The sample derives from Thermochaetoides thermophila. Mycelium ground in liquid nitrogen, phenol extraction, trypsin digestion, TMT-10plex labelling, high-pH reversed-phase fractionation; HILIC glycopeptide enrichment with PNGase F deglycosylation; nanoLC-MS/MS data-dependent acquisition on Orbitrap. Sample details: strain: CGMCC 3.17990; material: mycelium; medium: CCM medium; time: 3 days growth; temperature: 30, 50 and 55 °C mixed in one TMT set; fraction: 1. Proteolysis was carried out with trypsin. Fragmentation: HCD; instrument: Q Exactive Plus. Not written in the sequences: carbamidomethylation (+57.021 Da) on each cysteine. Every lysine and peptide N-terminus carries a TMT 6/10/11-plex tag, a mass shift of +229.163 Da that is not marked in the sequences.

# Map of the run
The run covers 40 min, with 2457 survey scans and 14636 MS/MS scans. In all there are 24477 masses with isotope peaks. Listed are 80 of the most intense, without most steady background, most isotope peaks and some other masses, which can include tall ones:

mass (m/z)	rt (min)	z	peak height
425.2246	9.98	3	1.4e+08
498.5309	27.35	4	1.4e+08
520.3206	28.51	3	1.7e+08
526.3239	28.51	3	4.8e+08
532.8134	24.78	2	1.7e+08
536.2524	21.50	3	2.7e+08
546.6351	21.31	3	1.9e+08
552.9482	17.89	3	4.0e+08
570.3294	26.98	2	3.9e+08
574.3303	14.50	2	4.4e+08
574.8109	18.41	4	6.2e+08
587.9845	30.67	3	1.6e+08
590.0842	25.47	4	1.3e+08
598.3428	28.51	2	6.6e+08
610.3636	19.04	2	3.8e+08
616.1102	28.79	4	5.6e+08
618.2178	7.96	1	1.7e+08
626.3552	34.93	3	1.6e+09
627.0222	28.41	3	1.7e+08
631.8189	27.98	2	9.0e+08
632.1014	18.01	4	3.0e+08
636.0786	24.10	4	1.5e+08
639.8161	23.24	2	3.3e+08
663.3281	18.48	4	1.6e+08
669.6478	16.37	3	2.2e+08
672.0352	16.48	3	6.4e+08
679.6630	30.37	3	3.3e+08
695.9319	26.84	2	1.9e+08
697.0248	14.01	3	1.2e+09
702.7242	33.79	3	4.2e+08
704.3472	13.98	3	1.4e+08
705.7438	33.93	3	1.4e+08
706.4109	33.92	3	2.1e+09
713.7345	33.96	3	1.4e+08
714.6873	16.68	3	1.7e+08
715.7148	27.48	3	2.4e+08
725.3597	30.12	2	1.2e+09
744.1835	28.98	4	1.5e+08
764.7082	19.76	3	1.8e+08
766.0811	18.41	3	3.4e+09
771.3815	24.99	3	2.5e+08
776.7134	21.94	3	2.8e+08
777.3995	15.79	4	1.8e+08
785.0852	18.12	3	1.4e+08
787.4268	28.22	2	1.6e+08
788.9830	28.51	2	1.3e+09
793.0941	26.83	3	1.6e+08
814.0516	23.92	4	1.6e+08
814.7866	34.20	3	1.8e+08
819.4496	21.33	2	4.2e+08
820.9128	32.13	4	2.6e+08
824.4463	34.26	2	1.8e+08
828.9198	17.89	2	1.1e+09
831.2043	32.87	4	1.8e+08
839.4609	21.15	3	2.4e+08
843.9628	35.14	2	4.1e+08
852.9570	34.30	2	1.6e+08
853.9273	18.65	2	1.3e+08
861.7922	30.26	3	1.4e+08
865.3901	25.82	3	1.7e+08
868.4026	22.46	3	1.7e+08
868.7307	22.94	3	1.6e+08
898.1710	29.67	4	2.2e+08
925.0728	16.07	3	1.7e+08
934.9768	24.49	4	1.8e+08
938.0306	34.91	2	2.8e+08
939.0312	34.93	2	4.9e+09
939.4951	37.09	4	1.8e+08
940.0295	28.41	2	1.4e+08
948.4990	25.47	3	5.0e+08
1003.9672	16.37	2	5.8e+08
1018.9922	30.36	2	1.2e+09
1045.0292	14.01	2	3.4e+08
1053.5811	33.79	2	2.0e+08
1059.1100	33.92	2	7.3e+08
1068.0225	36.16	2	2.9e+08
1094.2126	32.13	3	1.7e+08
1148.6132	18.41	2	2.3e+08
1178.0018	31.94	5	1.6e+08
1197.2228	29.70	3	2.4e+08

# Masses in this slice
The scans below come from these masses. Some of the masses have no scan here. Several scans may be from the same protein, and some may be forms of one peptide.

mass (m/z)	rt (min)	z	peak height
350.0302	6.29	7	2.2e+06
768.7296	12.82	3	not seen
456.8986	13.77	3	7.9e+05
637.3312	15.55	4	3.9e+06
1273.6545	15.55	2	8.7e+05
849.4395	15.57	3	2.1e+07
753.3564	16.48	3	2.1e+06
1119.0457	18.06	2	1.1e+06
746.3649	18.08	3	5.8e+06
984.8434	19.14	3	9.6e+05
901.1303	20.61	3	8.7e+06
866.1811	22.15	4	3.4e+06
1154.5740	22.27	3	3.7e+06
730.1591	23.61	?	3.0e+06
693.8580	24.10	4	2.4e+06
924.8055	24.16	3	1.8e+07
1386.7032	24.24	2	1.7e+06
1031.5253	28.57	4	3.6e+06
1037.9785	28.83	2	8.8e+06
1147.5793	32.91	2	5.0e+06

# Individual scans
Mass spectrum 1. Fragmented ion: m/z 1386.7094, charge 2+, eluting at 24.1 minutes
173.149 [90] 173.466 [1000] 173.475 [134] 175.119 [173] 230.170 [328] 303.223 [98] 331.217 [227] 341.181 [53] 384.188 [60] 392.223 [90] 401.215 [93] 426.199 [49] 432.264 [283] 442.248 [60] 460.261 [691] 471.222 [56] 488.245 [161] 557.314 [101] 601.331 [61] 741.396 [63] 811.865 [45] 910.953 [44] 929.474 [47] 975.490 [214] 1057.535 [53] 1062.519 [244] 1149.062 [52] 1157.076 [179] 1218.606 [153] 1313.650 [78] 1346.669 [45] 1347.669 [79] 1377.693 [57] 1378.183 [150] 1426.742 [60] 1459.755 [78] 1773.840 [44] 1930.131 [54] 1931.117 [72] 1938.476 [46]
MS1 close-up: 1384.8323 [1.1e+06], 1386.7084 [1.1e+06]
Identified fragments:
m/z 175.119: y1 +R
m/z 401.215: y3 +PE
m/z 488.245: y4 +S
m/z 601.331: y5 +I
m/z 975.490: y8 +PNY
m/z 1062.519: y9 +S
m/z 1218.606: y11 +GV
m/z 1346.669: y12 +Q
m/z 1459.755: y13 +L
m/z 1157.076: y21++
m/z 331.217: b1 +T
m/z 460.261: b2 +E
m/z 557.314: b3 +P
m/z 741.396: b5 +PS
m/z 929.474: b7 +ST
m/z 1057.535: b8 +Q
m/z 1313.650: b10 +QQ
m/z 1426.742: b11 +L
m/z 384.188: y3-NH3
m/z 471.222: y4-NH3
m/z 442.248: b2-H2O
m/z 303.223: a1
m/z 432.264: a2
m/z 1377.693: parent-H2O++
m/z 1378.183: parent-NH3++
m/z 341.181: int GVSP
m/z 230.170: tag ion
Candidate peptides:
* TEPPSSTQQQLQGVSPNYISPER: 99%

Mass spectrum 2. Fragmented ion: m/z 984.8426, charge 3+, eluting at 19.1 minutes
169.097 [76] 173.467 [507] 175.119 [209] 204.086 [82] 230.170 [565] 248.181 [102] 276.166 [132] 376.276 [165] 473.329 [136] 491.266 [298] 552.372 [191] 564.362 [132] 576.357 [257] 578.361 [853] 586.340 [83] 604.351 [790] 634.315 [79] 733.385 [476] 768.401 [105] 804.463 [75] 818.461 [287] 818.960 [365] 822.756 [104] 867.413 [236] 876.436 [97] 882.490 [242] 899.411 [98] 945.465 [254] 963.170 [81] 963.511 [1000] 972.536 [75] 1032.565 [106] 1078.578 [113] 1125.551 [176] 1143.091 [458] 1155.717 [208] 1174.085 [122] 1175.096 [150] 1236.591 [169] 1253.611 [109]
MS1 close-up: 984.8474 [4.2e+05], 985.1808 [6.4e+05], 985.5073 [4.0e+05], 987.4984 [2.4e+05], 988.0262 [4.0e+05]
Identified fragments:
m/z 175.119: y1 +R
m/z 276.166: y2 +T
m/z 634.315: y6
m/z 733.385: y7 +V
m/z 945.465: y9 +PD
m/z 899.411: y18++
m/z 1175.096: y21++ +PPK
m/z 491.266: b3 +SSS
m/z 604.351: b4 +L
m/z 1155.717: b7 +PPK
m/z 578.361: b7++
m/z 818.461: b13++
m/z 882.490: b14++ +Q
m/z 1125.551: y11-CH4SO
m/z 1253.611: y12-CH4SO
m/z 867.413: y18-CH4SO++
m/z 1143.091: y21-CH4SO++
m/z 586.340: b4-H2O
m/z 576.357: a4
m/z 963.511: parent-CH4SO+++
m/z 552.372: int PPK
m/z 230.170: tag ion
m/z 818.960: b13++ isotope
Candidate peptides:
* SSSLPPKPPGGGDQPM[+15.9949]PDVGATETR: 90%

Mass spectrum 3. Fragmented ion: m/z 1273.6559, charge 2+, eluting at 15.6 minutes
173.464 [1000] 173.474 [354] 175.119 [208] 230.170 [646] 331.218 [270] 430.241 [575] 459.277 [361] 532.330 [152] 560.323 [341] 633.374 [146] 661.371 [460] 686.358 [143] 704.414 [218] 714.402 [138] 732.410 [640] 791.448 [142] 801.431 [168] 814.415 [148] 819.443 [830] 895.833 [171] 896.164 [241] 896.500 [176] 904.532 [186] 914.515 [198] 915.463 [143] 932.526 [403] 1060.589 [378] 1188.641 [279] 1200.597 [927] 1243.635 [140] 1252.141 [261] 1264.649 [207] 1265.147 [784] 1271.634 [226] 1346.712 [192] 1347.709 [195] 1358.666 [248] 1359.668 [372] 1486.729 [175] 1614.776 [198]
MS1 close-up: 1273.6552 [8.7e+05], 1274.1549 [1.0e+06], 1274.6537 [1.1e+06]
Identified fragments:
m/z 175.119: y1 +R
m/z 430.241: y4 +PSA
m/z 686.358: y6 +QQ
m/z 814.415: y7 +Q
m/z 915.463: y8 +T
m/z 1200.597: y11 +PST
m/z 1271.634: y12 +A
m/z 1358.666: y13 +S
m/z 1486.729: y14 +Q
m/z 1614.776: y15 +Q
m/z 331.218: b1 +T
m/z 459.277: b2 +Q
m/z 560.323: b3 +T
m/z 661.371: b4 +T
m/z 732.410: b5 +A
m/z 819.443: b6 +S
m/z 932.526: b7 +I
m/z 1060.589: b8 +Q
m/z 1188.641: b9 +Q
m/z 1346.712: b11 +SA
m/z 714.402: b5-H2O
m/z 801.431: b6-H2O
m/z 914.515: b7-H2O
m/z 532.330: a3
m/z 633.374: a4
m/z 704.414: a5
m/z 791.448: a6
m/z 904.532: a7
m/z 1264.649: parent-H2O++
m/z 1265.147: parent-NH3++
m/z 230.170: tag ion
m/z 1347.709: b11 isotope
m/z 1359.668: y13 isotope
Candidate peptides:
* TQTTASIQQSAPSTTQQQPSAR: 99%

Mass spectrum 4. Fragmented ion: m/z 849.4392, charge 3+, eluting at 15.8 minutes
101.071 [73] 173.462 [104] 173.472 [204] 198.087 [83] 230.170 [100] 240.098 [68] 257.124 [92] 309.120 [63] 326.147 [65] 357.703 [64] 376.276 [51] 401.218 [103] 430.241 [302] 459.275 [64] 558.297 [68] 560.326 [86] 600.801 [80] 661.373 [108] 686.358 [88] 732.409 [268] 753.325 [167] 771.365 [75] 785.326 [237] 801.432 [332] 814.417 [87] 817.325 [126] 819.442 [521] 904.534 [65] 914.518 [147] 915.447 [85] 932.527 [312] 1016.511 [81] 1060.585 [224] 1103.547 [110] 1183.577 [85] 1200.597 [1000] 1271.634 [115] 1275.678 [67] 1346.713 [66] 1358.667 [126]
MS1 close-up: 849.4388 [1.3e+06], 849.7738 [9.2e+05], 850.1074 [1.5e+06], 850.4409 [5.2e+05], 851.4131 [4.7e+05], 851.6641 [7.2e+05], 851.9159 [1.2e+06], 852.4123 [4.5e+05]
Same neutral mass as scan 3, at another charge and at about the same time. The peaks in common include scan 3's b8, b11, y4, y6, y7, y11, y12 and y13.
Identified fragments:
m/z 430.241: y4
m/z 558.297: y5 +Q
m/z 686.358: y6 +Q
m/z 814.417: y7 +Q
m/z 1016.511: y9 +TT
m/z 1103.547: y10 +S
m/z 1200.597: y11 +P
m/z 600.801: y11++
m/z 1271.634: y12 +A
m/z 1358.667: y13 +S
m/z 459.275: b2 +TQ
m/z 560.326: b3 +T
m/z 661.373: b4 +T
m/z 732.409: b5 +A
m/z 819.442: b6 +S
m/z 932.527: b7 +I
m/z 1060.585: b8 +Q
m/z 1275.678: b10 +QS
m/z 1346.713: b11 +A
m/z 1183.577: y11-NH3
m/z 801.432: b6-H2O
m/z 914.518: b7-H2O
m/z 904.534: a7
m/z 257.124: int QQ
m/z 101.071: imm. Q
m/z 230.170: tag ion
Candidate peptides:
* TQTTASIQQSAPSTTQQQPSAR: 99%

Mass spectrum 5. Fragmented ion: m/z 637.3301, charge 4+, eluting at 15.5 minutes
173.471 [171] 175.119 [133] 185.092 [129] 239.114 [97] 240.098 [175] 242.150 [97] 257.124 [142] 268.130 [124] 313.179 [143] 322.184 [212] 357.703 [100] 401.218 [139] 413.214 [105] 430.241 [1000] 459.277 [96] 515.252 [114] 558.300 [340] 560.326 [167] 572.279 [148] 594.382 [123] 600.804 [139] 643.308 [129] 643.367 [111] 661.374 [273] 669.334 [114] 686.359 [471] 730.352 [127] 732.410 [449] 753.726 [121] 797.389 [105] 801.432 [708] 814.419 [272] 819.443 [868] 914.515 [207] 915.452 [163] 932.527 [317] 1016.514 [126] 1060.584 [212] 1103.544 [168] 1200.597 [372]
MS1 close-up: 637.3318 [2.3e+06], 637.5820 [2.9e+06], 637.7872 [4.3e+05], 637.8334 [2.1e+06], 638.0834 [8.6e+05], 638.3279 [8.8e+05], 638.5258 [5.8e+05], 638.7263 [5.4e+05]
The same neutral mass as scan 4, at another charge and at about the same time. The peaks in common include that scan's y4, y5, y6, y7, y9, y10, y11 and y11++.
Identified fragments:
m/z 175.119: y1 +R
m/z 430.241: y4 +PSA
m/z 558.300: y5 +Q
m/z 686.359: y6 +Q
m/z 814.419: y7 +Q
m/z 1016.514: y9 +TT
m/z 1103.544: y10 +S
m/z 1200.597: y11 +P
m/z 600.804: y11++
m/z 459.277: b2 +TQ
m/z 560.326: b3 +T
m/z 661.374: b4 +T
m/z 732.410: b5 +A
m/z 819.443: b6 +S
m/z 932.527: b7 +I
m/z 1060.584: b8 +Q
m/z 413.214: y4-NH3
m/z 669.334: y6-NH3
m/z 797.389: y7-NH3
m/z 643.367: b4-H2O
m/z 801.432: b6-H2O
m/z 914.515: b7-H2O
m/z 185.092: int PS
m/z 242.150: int IQ
m/z 257.124: int QQ
m/z 643.308: int PSTTQQ
Candidate peptides:
* TQTTASIQQSAPSTTQQQPSAR: 99%

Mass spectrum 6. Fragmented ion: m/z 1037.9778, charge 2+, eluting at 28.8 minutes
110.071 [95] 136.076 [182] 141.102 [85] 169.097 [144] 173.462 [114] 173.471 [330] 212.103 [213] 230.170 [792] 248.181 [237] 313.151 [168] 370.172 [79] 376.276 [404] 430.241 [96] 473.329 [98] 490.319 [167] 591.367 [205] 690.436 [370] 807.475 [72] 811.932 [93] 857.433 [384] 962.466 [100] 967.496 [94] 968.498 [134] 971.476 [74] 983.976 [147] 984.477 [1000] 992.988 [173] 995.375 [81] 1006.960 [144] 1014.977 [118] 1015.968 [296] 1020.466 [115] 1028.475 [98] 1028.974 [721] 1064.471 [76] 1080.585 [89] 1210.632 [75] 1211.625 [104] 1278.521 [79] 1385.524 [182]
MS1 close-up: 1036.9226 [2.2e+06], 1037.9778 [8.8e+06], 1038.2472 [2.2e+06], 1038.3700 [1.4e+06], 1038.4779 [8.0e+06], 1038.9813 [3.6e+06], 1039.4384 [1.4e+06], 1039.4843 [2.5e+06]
Identified fragments: no assignments
Candidate peptides: no reliable match

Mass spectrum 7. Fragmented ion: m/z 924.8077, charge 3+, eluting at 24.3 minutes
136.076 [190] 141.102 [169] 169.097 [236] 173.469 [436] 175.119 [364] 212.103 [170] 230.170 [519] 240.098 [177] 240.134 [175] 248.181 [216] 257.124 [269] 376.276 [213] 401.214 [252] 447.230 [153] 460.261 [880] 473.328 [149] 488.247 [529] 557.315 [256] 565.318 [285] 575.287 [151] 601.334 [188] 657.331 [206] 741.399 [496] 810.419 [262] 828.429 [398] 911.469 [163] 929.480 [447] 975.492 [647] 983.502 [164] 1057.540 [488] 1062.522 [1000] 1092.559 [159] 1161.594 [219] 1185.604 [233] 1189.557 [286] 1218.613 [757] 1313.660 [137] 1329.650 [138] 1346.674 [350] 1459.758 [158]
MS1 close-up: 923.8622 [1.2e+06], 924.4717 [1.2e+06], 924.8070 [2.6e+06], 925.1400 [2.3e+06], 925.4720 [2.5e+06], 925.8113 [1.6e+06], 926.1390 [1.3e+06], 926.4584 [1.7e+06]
Same neutral mass as scan 1, in a different charge state and at about the same time. Recurring here: scan 1's y3, y4, y5, y8, y9, y11, y12 and y13.
Identified fragments:
m/z 175.119: y1 +R
m/z 401.214: y3 +PE
m/z 488.247: y4 +S
m/z 601.334: y5 +I
m/z 975.492: y8 +PNY
m/z 1062.522: y9 +S
m/z 1161.594: y10 +V
m/z 1218.613: y11 +G
m/z 1346.674: y12 +Q
m/z 1459.758: y13 +L
m/z 460.261: b2 +TE
m/z 557.315: b3 +P
m/z 741.399: b5 +PS
m/z 828.429: b6 +S
m/z 929.480: b7 +T
m/z 1057.540: b8 +Q
m/z 1185.604: b9 +Q
m/z 1313.660: b10 +Q
m/z 1329.650: y12-NH3
m/z 810.419: b6-H2O
m/z 911.469: b7-H2O
m/z 212.103: int PN
m/z 257.124: int QQ
m/z 575.287: int PNYIS
m/z 136.076: imm. Y
m/z 230.170: tag ion
Candidate peptides:
* TEPPSSTQQQLQGVSPNYISPER: 99%

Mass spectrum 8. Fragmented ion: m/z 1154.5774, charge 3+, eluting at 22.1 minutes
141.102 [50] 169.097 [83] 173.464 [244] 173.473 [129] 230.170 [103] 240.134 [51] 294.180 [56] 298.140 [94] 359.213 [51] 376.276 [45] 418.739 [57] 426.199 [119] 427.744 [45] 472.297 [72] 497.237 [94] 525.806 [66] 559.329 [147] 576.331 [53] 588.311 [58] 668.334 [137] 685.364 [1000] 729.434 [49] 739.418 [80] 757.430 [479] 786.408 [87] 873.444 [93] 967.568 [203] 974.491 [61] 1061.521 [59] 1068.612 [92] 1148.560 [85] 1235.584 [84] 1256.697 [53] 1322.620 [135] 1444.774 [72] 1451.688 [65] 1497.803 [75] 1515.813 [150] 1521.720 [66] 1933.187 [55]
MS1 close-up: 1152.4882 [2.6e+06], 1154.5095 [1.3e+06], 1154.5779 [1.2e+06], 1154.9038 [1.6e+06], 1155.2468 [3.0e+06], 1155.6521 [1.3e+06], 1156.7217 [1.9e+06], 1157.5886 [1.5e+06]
Identified fragments:
m/z 588.311: y5
m/z 685.364: y6 +P
m/z 786.408: y7 +T
m/z 873.444: y8 +S
m/z 974.491: y9 +T
m/z 1061.521: y10 +S
m/z 1148.560: y11 +S
m/z 1235.584: y12 +S
m/z 1322.620: y13 +S
m/z 1521.720: y15 +AQ
m/z 359.213: b1 +E
m/z 472.297: b2 +I
m/z 559.329: b3 +S
m/z 757.430: b5 +PT
m/z 967.568: b7 +PL
m/z 1068.612: b8 +T
m/z 1256.697: b10 +TS
m/z 1444.774: b12 +TS
m/z 1515.813: b13 +A
m/z 668.334: y6-NH3
m/z 739.418: b5-H2O
m/z 1497.803: b13-H2O
m/z 729.434: a5
m/z 141.102: int AP-CO
m/z 169.097: int AP
m/z 240.134: int APA
m/z 298.140: int PAE
m/z 426.199: int PAEQ
m/z 497.237: int PAEQA
m/z 230.170: tag ion
Candidate peptides:
* EISPTPLTTSTSAPAEQAQSSSSTSTPPSQTR: 99%

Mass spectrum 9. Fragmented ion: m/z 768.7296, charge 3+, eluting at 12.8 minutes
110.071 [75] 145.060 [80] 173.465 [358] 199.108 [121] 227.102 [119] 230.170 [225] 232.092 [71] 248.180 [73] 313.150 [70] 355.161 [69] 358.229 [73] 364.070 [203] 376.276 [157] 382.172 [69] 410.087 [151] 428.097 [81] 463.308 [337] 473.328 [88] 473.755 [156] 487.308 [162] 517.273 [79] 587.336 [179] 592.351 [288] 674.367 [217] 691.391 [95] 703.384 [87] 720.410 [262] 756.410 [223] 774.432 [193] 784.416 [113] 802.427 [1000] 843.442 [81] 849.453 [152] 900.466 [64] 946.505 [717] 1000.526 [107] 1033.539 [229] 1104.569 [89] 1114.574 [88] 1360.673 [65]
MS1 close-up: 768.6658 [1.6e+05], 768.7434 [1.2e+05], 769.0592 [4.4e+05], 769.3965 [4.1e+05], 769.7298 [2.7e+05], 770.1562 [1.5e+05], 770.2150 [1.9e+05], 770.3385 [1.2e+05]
Identified fragments:
m/z 376.276: y1 +K
m/z 358.229: b1 +Q
m/z 946.505: b6
m/z 473.755: b6++
m/z 230.170: tag ion
Candidate peptides:
* QDVRMSTMTESEVMAK with an M+3 precursor: 40%
* other: 60%

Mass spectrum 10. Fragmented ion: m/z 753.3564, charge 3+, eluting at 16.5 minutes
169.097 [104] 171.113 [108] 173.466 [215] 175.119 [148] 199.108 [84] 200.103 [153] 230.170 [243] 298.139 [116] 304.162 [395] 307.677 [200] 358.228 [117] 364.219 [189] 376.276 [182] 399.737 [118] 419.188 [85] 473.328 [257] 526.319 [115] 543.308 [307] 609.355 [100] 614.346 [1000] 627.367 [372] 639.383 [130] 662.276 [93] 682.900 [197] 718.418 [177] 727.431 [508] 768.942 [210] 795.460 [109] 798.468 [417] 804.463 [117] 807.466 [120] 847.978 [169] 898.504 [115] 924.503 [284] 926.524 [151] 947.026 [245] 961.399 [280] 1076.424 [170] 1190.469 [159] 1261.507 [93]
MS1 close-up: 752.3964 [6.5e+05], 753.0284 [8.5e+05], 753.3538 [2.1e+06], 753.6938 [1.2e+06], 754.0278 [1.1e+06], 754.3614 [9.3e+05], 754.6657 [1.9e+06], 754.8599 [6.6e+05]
Identified fragments:
m/z 175.119: y1 +R
m/z 304.162: y2 +E
m/z 419.188: y3 +D
m/z 662.276: y5 +NE
m/z 961.399: y8 +GNQ
m/z 1076.424: y9 +N[+0.9840]
m/z 1190.469: y10 +N
m/z 1261.507: y11 +A
m/z 543.308: b3 +NAQ
m/z 614.346: b4 +A
m/z 727.431: b5 +I
m/z 798.468: b6 +A
m/z 926.524: b7 +Q
m/z 200.103: int AQ
m/z 230.170: tag ion
Candidate peptides:
* NAQAIAQAANN[+0.9840]GNQNEDER: 98%

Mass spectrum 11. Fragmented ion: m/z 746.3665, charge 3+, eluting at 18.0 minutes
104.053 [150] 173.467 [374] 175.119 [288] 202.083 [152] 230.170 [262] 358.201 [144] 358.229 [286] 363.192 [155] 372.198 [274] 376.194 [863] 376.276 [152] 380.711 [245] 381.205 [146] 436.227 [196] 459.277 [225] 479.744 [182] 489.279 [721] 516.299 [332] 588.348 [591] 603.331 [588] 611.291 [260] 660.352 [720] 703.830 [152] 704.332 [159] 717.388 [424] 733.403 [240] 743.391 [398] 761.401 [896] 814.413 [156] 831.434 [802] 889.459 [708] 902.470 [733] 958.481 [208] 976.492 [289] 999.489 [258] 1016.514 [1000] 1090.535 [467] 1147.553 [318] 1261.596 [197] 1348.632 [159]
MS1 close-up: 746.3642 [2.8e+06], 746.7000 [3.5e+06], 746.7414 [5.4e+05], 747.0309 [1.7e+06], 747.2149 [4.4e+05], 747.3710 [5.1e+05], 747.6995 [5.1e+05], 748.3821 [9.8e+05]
Identified fragments:
m/z 175.119: y1 +R
m/z 376.194: y3 +SN
m/z 489.279: y4 +I
m/z 588.348: y5 +V
m/z 717.388: y6 +E
m/z 831.434: y7 +N
m/z 902.470: y8 +A
m/z 1016.514: y9 +N
m/z 1147.553: y10 +M
m/z 1261.596: y11 +N
m/z 1348.632: y12 +S
m/z 358.229: b1 +Q
m/z 459.277: b2 +T
m/z 516.299: b3 +G
m/z 603.331: b4 +S
m/z 660.352: b5 +G
m/z 761.401: b6 +T
m/z 889.459: b7 +Q
m/z 976.492: b8 +S
m/z 1090.535: b9 +N
m/z 814.413: y7-NH3
m/z 999.489: y9-NH3
m/z 743.391: b6-H2O
m/z 958.481: b8-H2O
m/z 733.403: a6
m/z 202.083: int SN
m/z 104.053: imm. M
m/z 230.170: tag ion
Candidate peptides:
* QTGSGTQSNMNANEVISNR: 99%

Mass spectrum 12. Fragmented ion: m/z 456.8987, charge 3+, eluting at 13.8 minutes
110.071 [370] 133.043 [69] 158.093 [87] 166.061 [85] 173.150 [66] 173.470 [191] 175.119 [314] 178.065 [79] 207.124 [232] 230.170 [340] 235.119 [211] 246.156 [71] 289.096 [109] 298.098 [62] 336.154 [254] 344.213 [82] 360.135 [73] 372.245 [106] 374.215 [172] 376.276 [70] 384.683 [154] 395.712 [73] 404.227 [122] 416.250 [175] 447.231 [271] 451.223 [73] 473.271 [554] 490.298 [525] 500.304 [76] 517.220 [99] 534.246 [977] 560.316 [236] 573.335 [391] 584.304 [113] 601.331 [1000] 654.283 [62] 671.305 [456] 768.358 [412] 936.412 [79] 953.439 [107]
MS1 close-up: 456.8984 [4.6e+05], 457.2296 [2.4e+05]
Identified fragments:
m/z 175.119: y1 +R
m/z 246.156: y2 +A
m/z 374.215: y3 +Q
m/z 534.246: y4 +C
m/z 671.305: y5 +H
m/z 336.154: y5++
m/z 768.358: y6 +P
m/z 384.683: y6++
m/z 953.439: y8 +GQ
m/z 416.250: b1 +W
m/z 473.271: b2 +G
m/z 601.331: b3 +Q
m/z 158.093: y1-NH3
m/z 517.220: y4-NH3
m/z 654.283: y5-NH3
m/z 936.412: y8-NH3
m/z 584.304: b3-NH3
m/z 573.335: a3
m/z 451.223: parent-NH3+++
m/z 207.124: int PH-CO
m/z 235.119: int PH
m/z 289.096: int CQ
m/z 298.098: int HC
m/z 360.135: int CQA
m/z 110.071: imm. H
m/z 133.043: imm. C(cam)
m/z 230.170: tag ion
Candidate peptides:
* WGQPHCQAR: 99%

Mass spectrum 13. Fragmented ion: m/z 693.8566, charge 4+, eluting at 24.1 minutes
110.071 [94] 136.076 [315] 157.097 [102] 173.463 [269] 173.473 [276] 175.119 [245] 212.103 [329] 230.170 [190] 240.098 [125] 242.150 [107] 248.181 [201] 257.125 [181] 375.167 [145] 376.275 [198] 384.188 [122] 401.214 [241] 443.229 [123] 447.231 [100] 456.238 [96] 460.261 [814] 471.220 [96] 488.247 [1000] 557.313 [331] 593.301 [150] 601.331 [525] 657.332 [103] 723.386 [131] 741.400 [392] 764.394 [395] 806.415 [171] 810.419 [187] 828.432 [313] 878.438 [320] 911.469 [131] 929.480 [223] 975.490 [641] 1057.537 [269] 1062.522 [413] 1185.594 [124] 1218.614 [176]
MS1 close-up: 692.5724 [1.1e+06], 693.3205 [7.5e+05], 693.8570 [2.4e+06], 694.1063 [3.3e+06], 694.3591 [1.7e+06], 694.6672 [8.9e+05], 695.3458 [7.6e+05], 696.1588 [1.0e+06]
Same neutral mass as scan 7, in a different charge state and at about the same time. Recurring here: scan 7's b9, y1, y3, y4, y5, y8, y9 and y11.
Identified fragments:
m/z 175.119: y1 +R
m/z 401.214: y3 +PE
m/z 488.247: y4 +S
m/z 601.331: y5 +I
m/z 764.394: y6 +Y
m/z 878.438: y7 +N
m/z 975.490: y8 +P
m/z 1062.522: y9 +S
m/z 1218.614: y11 +GV
m/z 460.261: b2 +TE
m/z 557.313: b3 +P
m/z 741.400: b5 +PS
m/z 828.432: b6 +S
m/z 929.480: b7 +T
m/z 1057.537: b8 +Q
m/z 1185.594: b9 +Q
m/z 384.188: y3-NH3
m/z 471.220: y4-NH3
m/z 723.386: b5-H2O
m/z 810.419: b6-H2O
m/z 911.469: b7-H2O
m/z 157.097: int GV
m/z 212.103: int PN
m/z 242.150: int QL
m/z 257.125: int QQ
m/z 375.167: int PNY
m/z 136.076: imm. Y
m/z 230.170: tag ion
Candidate peptides:
* TEPPSSTQQQLQGVSPNYISPER: 99%

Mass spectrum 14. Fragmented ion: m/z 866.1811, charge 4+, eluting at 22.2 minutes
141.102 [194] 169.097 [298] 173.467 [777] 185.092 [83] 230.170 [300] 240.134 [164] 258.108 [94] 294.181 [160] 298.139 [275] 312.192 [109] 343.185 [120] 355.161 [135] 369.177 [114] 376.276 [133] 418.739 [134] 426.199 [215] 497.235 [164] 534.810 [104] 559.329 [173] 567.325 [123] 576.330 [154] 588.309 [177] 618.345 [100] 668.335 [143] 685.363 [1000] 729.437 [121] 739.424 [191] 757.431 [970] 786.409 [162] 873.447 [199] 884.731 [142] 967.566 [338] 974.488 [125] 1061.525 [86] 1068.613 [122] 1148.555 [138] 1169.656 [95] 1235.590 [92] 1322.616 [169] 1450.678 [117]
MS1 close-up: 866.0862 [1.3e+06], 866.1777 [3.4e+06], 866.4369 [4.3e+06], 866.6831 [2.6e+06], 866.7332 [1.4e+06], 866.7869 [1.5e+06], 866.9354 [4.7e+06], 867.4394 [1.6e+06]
Same neutral mass as scan 8, at another charge and at about the same time. Recurring here: that scan's y6, y7, y8, y9, y10, y11, y12 and y13.
Identified fragments:
m/z 588.309: y5
m/z 685.363: y6 +P
m/z 343.185: y6++
m/z 786.409: y7 +T
m/z 873.447: y8 +S
m/z 974.488: y9 +T
m/z 1061.525: y10 +S
m/z 1148.555: y11 +S
m/z 1235.590: y12 +S
m/z 1322.616: y13 +S
m/z 1450.678: y14 +Q
m/z 559.329: b3 +EIS
m/z 757.431: b5 +PT
m/z 967.566: b7 +PL
m/z 1068.613: b8 +T
m/z 1169.656: b9 +T
m/z 668.335: y6-NH3
m/z 739.424: b5-H2O
m/z 729.437: a5
m/z 141.102: int AP-CO
m/z 169.097: int AP
m/z 185.092: int SP
m/z 240.134: int APA
m/z 258.108: int EQ
m/z 294.181: int TPL-H2O
m/z 298.139: int PAE
m/z 312.192: int TPL
m/z 369.177: int APAE
m/z 426.199: int PAEQ
m/z 497.235: int PAEQA
m/z 230.170: tag ion
Candidate peptides:
* EISPTPLTTSTSAPAEQAQSSSSTSTPPSQTR: 90%

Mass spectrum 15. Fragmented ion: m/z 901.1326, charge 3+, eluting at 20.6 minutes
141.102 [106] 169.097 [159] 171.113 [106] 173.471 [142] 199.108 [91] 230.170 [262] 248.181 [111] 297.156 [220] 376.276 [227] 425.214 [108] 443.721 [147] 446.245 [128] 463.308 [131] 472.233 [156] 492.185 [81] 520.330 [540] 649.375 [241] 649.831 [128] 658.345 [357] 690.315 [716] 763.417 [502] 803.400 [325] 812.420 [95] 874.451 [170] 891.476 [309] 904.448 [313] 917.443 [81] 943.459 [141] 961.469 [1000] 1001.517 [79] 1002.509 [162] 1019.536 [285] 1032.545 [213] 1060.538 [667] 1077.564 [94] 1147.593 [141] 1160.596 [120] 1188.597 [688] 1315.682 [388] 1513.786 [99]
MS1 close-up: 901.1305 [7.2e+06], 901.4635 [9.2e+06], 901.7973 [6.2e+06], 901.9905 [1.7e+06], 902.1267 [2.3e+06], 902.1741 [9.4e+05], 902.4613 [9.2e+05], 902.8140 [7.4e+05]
Identified fragments:
m/z 376.276: y1 +K
m/z 463.308: y2 +S
m/z 520.330: y3 +G
m/z 649.375: y4 +E
m/z 763.417: y5 +N
m/z 891.476: y6 +Q
m/z 1019.536: y7 +Q
m/z 1147.593: y8 +Q
m/z 1315.682: y10 +PA
m/z 658.345: y10++
m/z 1513.786: y12 +PT
m/z 446.245: b2 +TD
m/z 690.315: b4 +ED
m/z 803.400: b5 +L
m/z 904.448: b6 +T
m/z 961.469: b7 +G
m/z 1060.538: b8 +V
m/z 1188.597: b9 +Q
m/z 874.451: y6-NH3
m/z 1001.517: y7-H2O
m/z 1002.509: y7-NH3
m/z 649.831: y10-NH3++
m/z 812.420: y13-H2O++
m/z 943.459: b7-H2O
m/z 1032.545: a8
m/z 1160.596: a9
m/z 141.102: int PA-CO
m/z 169.097: int PA
m/z 171.113: int PT-CO
m/z 199.108: int PT
m/z 297.156: int PAQ
m/z 425.214: int PAQQ
m/z 230.170: tag ion
Candidate peptides:
* TDEDLTGVQPTPAQQQNEGSK: 99%

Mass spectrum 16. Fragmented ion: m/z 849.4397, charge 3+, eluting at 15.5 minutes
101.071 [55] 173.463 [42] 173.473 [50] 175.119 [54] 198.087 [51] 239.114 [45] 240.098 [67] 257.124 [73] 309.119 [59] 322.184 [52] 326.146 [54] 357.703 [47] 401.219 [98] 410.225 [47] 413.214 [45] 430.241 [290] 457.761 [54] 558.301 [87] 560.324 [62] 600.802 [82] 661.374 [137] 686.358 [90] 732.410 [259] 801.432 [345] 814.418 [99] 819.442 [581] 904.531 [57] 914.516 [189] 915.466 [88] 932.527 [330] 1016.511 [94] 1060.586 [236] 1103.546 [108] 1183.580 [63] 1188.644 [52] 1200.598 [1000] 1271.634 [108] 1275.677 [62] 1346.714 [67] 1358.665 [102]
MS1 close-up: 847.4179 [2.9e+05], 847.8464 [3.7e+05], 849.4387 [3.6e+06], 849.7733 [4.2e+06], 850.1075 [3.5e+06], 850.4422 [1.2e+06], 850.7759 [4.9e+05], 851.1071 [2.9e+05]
Same neutral mass as scan 3, at another charge and at about the same time. The peaks in common include that scan's y1, y4, y6, y7, y8, y11, y12 and y13.
Identified fragments:
m/z 175.119: y1 +R
m/z 430.241: y4 +PSA
m/z 558.301: y5 +Q
m/z 686.358: y6 +Q
m/z 814.418: y7 +Q
m/z 915.466: y8 +T
m/z 1016.511: y9 +T
m/z 1103.546: y10 +S
m/z 1200.598: y11 +P
m/z 600.802: y11++
m/z 1271.634: y12 +A
m/z 1358.665: y13 +S
m/z 560.324: b3 +TQT
m/z 661.374: b4 +T
m/z 732.410: b5 +A
m/z 819.442: b6 +S
m/z 932.527: b7 +I
m/z 1060.586: b8 +Q
m/z 1188.644: b9 +Q
m/z 1275.677: b10 +S
m/z 1346.714: b11 +A
m/z 413.214: y4-NH3
m/z 1183.580: y11-NH3
m/z 801.432: b6-H2O
m/z 914.516: b7-H2O
m/z 904.531: a7
m/z 257.124: int QQ
m/z 101.071: imm. Q
Candidate peptides:
* TQTTASIQQSAPSTTQQQPSAR: 99%

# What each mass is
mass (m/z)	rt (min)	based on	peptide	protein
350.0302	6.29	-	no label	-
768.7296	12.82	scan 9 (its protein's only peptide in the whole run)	QDVRMSTMTESEVMAK with an M+3 precursor (only a guess)	non-specific serine/threonine protein kinase (G0S4S4), if the peptide is right (rests on one peptide)
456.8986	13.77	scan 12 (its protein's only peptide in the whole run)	WGQPHCQAR	Dipeptidyl peptidase 3 (G0S0D1) (rests on one peptide)
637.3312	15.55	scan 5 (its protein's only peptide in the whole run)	TQTTASIQQSAPSTTQQQPSAR	Iron-sulfur assembly protein 1 (G0RYX9) (rests on one peptide)
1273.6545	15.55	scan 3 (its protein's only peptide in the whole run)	TQTTASIQQSAPSTTQQQPSAR	Iron-sulfur assembly protein 1 (G0RYX9) (rests on one peptide)
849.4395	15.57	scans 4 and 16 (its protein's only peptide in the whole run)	TQTTASIQQSAPSTTQQQPSAR	Iron-sulfur assembly protein 1 (G0RYX9) (rests on one peptide)
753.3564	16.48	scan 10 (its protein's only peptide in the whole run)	NAQAIAQAANN[+0.9840]GNQNEDER	non-specific serine/threonine protein kinase (G0RZX2) (rests on one peptide)
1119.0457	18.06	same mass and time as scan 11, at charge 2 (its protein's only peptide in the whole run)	QTGSGTQSNMNANEVISNR	fumarate hydratase (G0S168) (rests on one peptide)
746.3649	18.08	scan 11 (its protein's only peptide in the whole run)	QTGSGTQSNMNANEVISNR	fumarate hydratase (G0S168) (rests on one peptide)
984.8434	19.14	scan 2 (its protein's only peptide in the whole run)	SSSLPPKPPGGGDQPM[+15.9949]PDVGATETR	U2 small nuclear ribonucleoprotein B'-like protein (G0SBL9) (rests on one peptide)
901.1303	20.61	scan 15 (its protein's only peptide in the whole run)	TDEDLTGVQPTPAQQQNEGSK	Zinc-finger domain-containing protein (G0S1V1) (rests on one peptide)
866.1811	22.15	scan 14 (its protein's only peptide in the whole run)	EISPTPLTTSTSAPAEQAQSSSSTSTPPSQTR	ABC1 atypical kinase-like domain-containing protein (G0SGV4) (rests on one peptide)
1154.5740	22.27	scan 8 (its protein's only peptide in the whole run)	EISPTPLTTSTSAPAEQAQSSSSTSTPPSQTR	ABC1 atypical kinase-like domain-containing protein (G0SGV4) (rests on one peptide)
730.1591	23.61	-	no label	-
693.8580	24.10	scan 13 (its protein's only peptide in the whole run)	TEPPSSTQQQLQGVSPNYISPER	non-specific serine/threonine protein kinase (G0S4S4) (rests on one peptide)
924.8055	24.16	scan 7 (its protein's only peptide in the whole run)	TEPPSSTQQQLQGVSPNYISPER	non-specific serine/threonine protein kinase (G0S4S4) (rests on one peptide)
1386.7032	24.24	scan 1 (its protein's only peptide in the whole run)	TEPPSSTQQQLQGVSPNYISPER	non-specific serine/threonine protein kinase (G0S4S4) (rests on one peptide)
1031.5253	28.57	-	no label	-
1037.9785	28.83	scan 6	no label	-
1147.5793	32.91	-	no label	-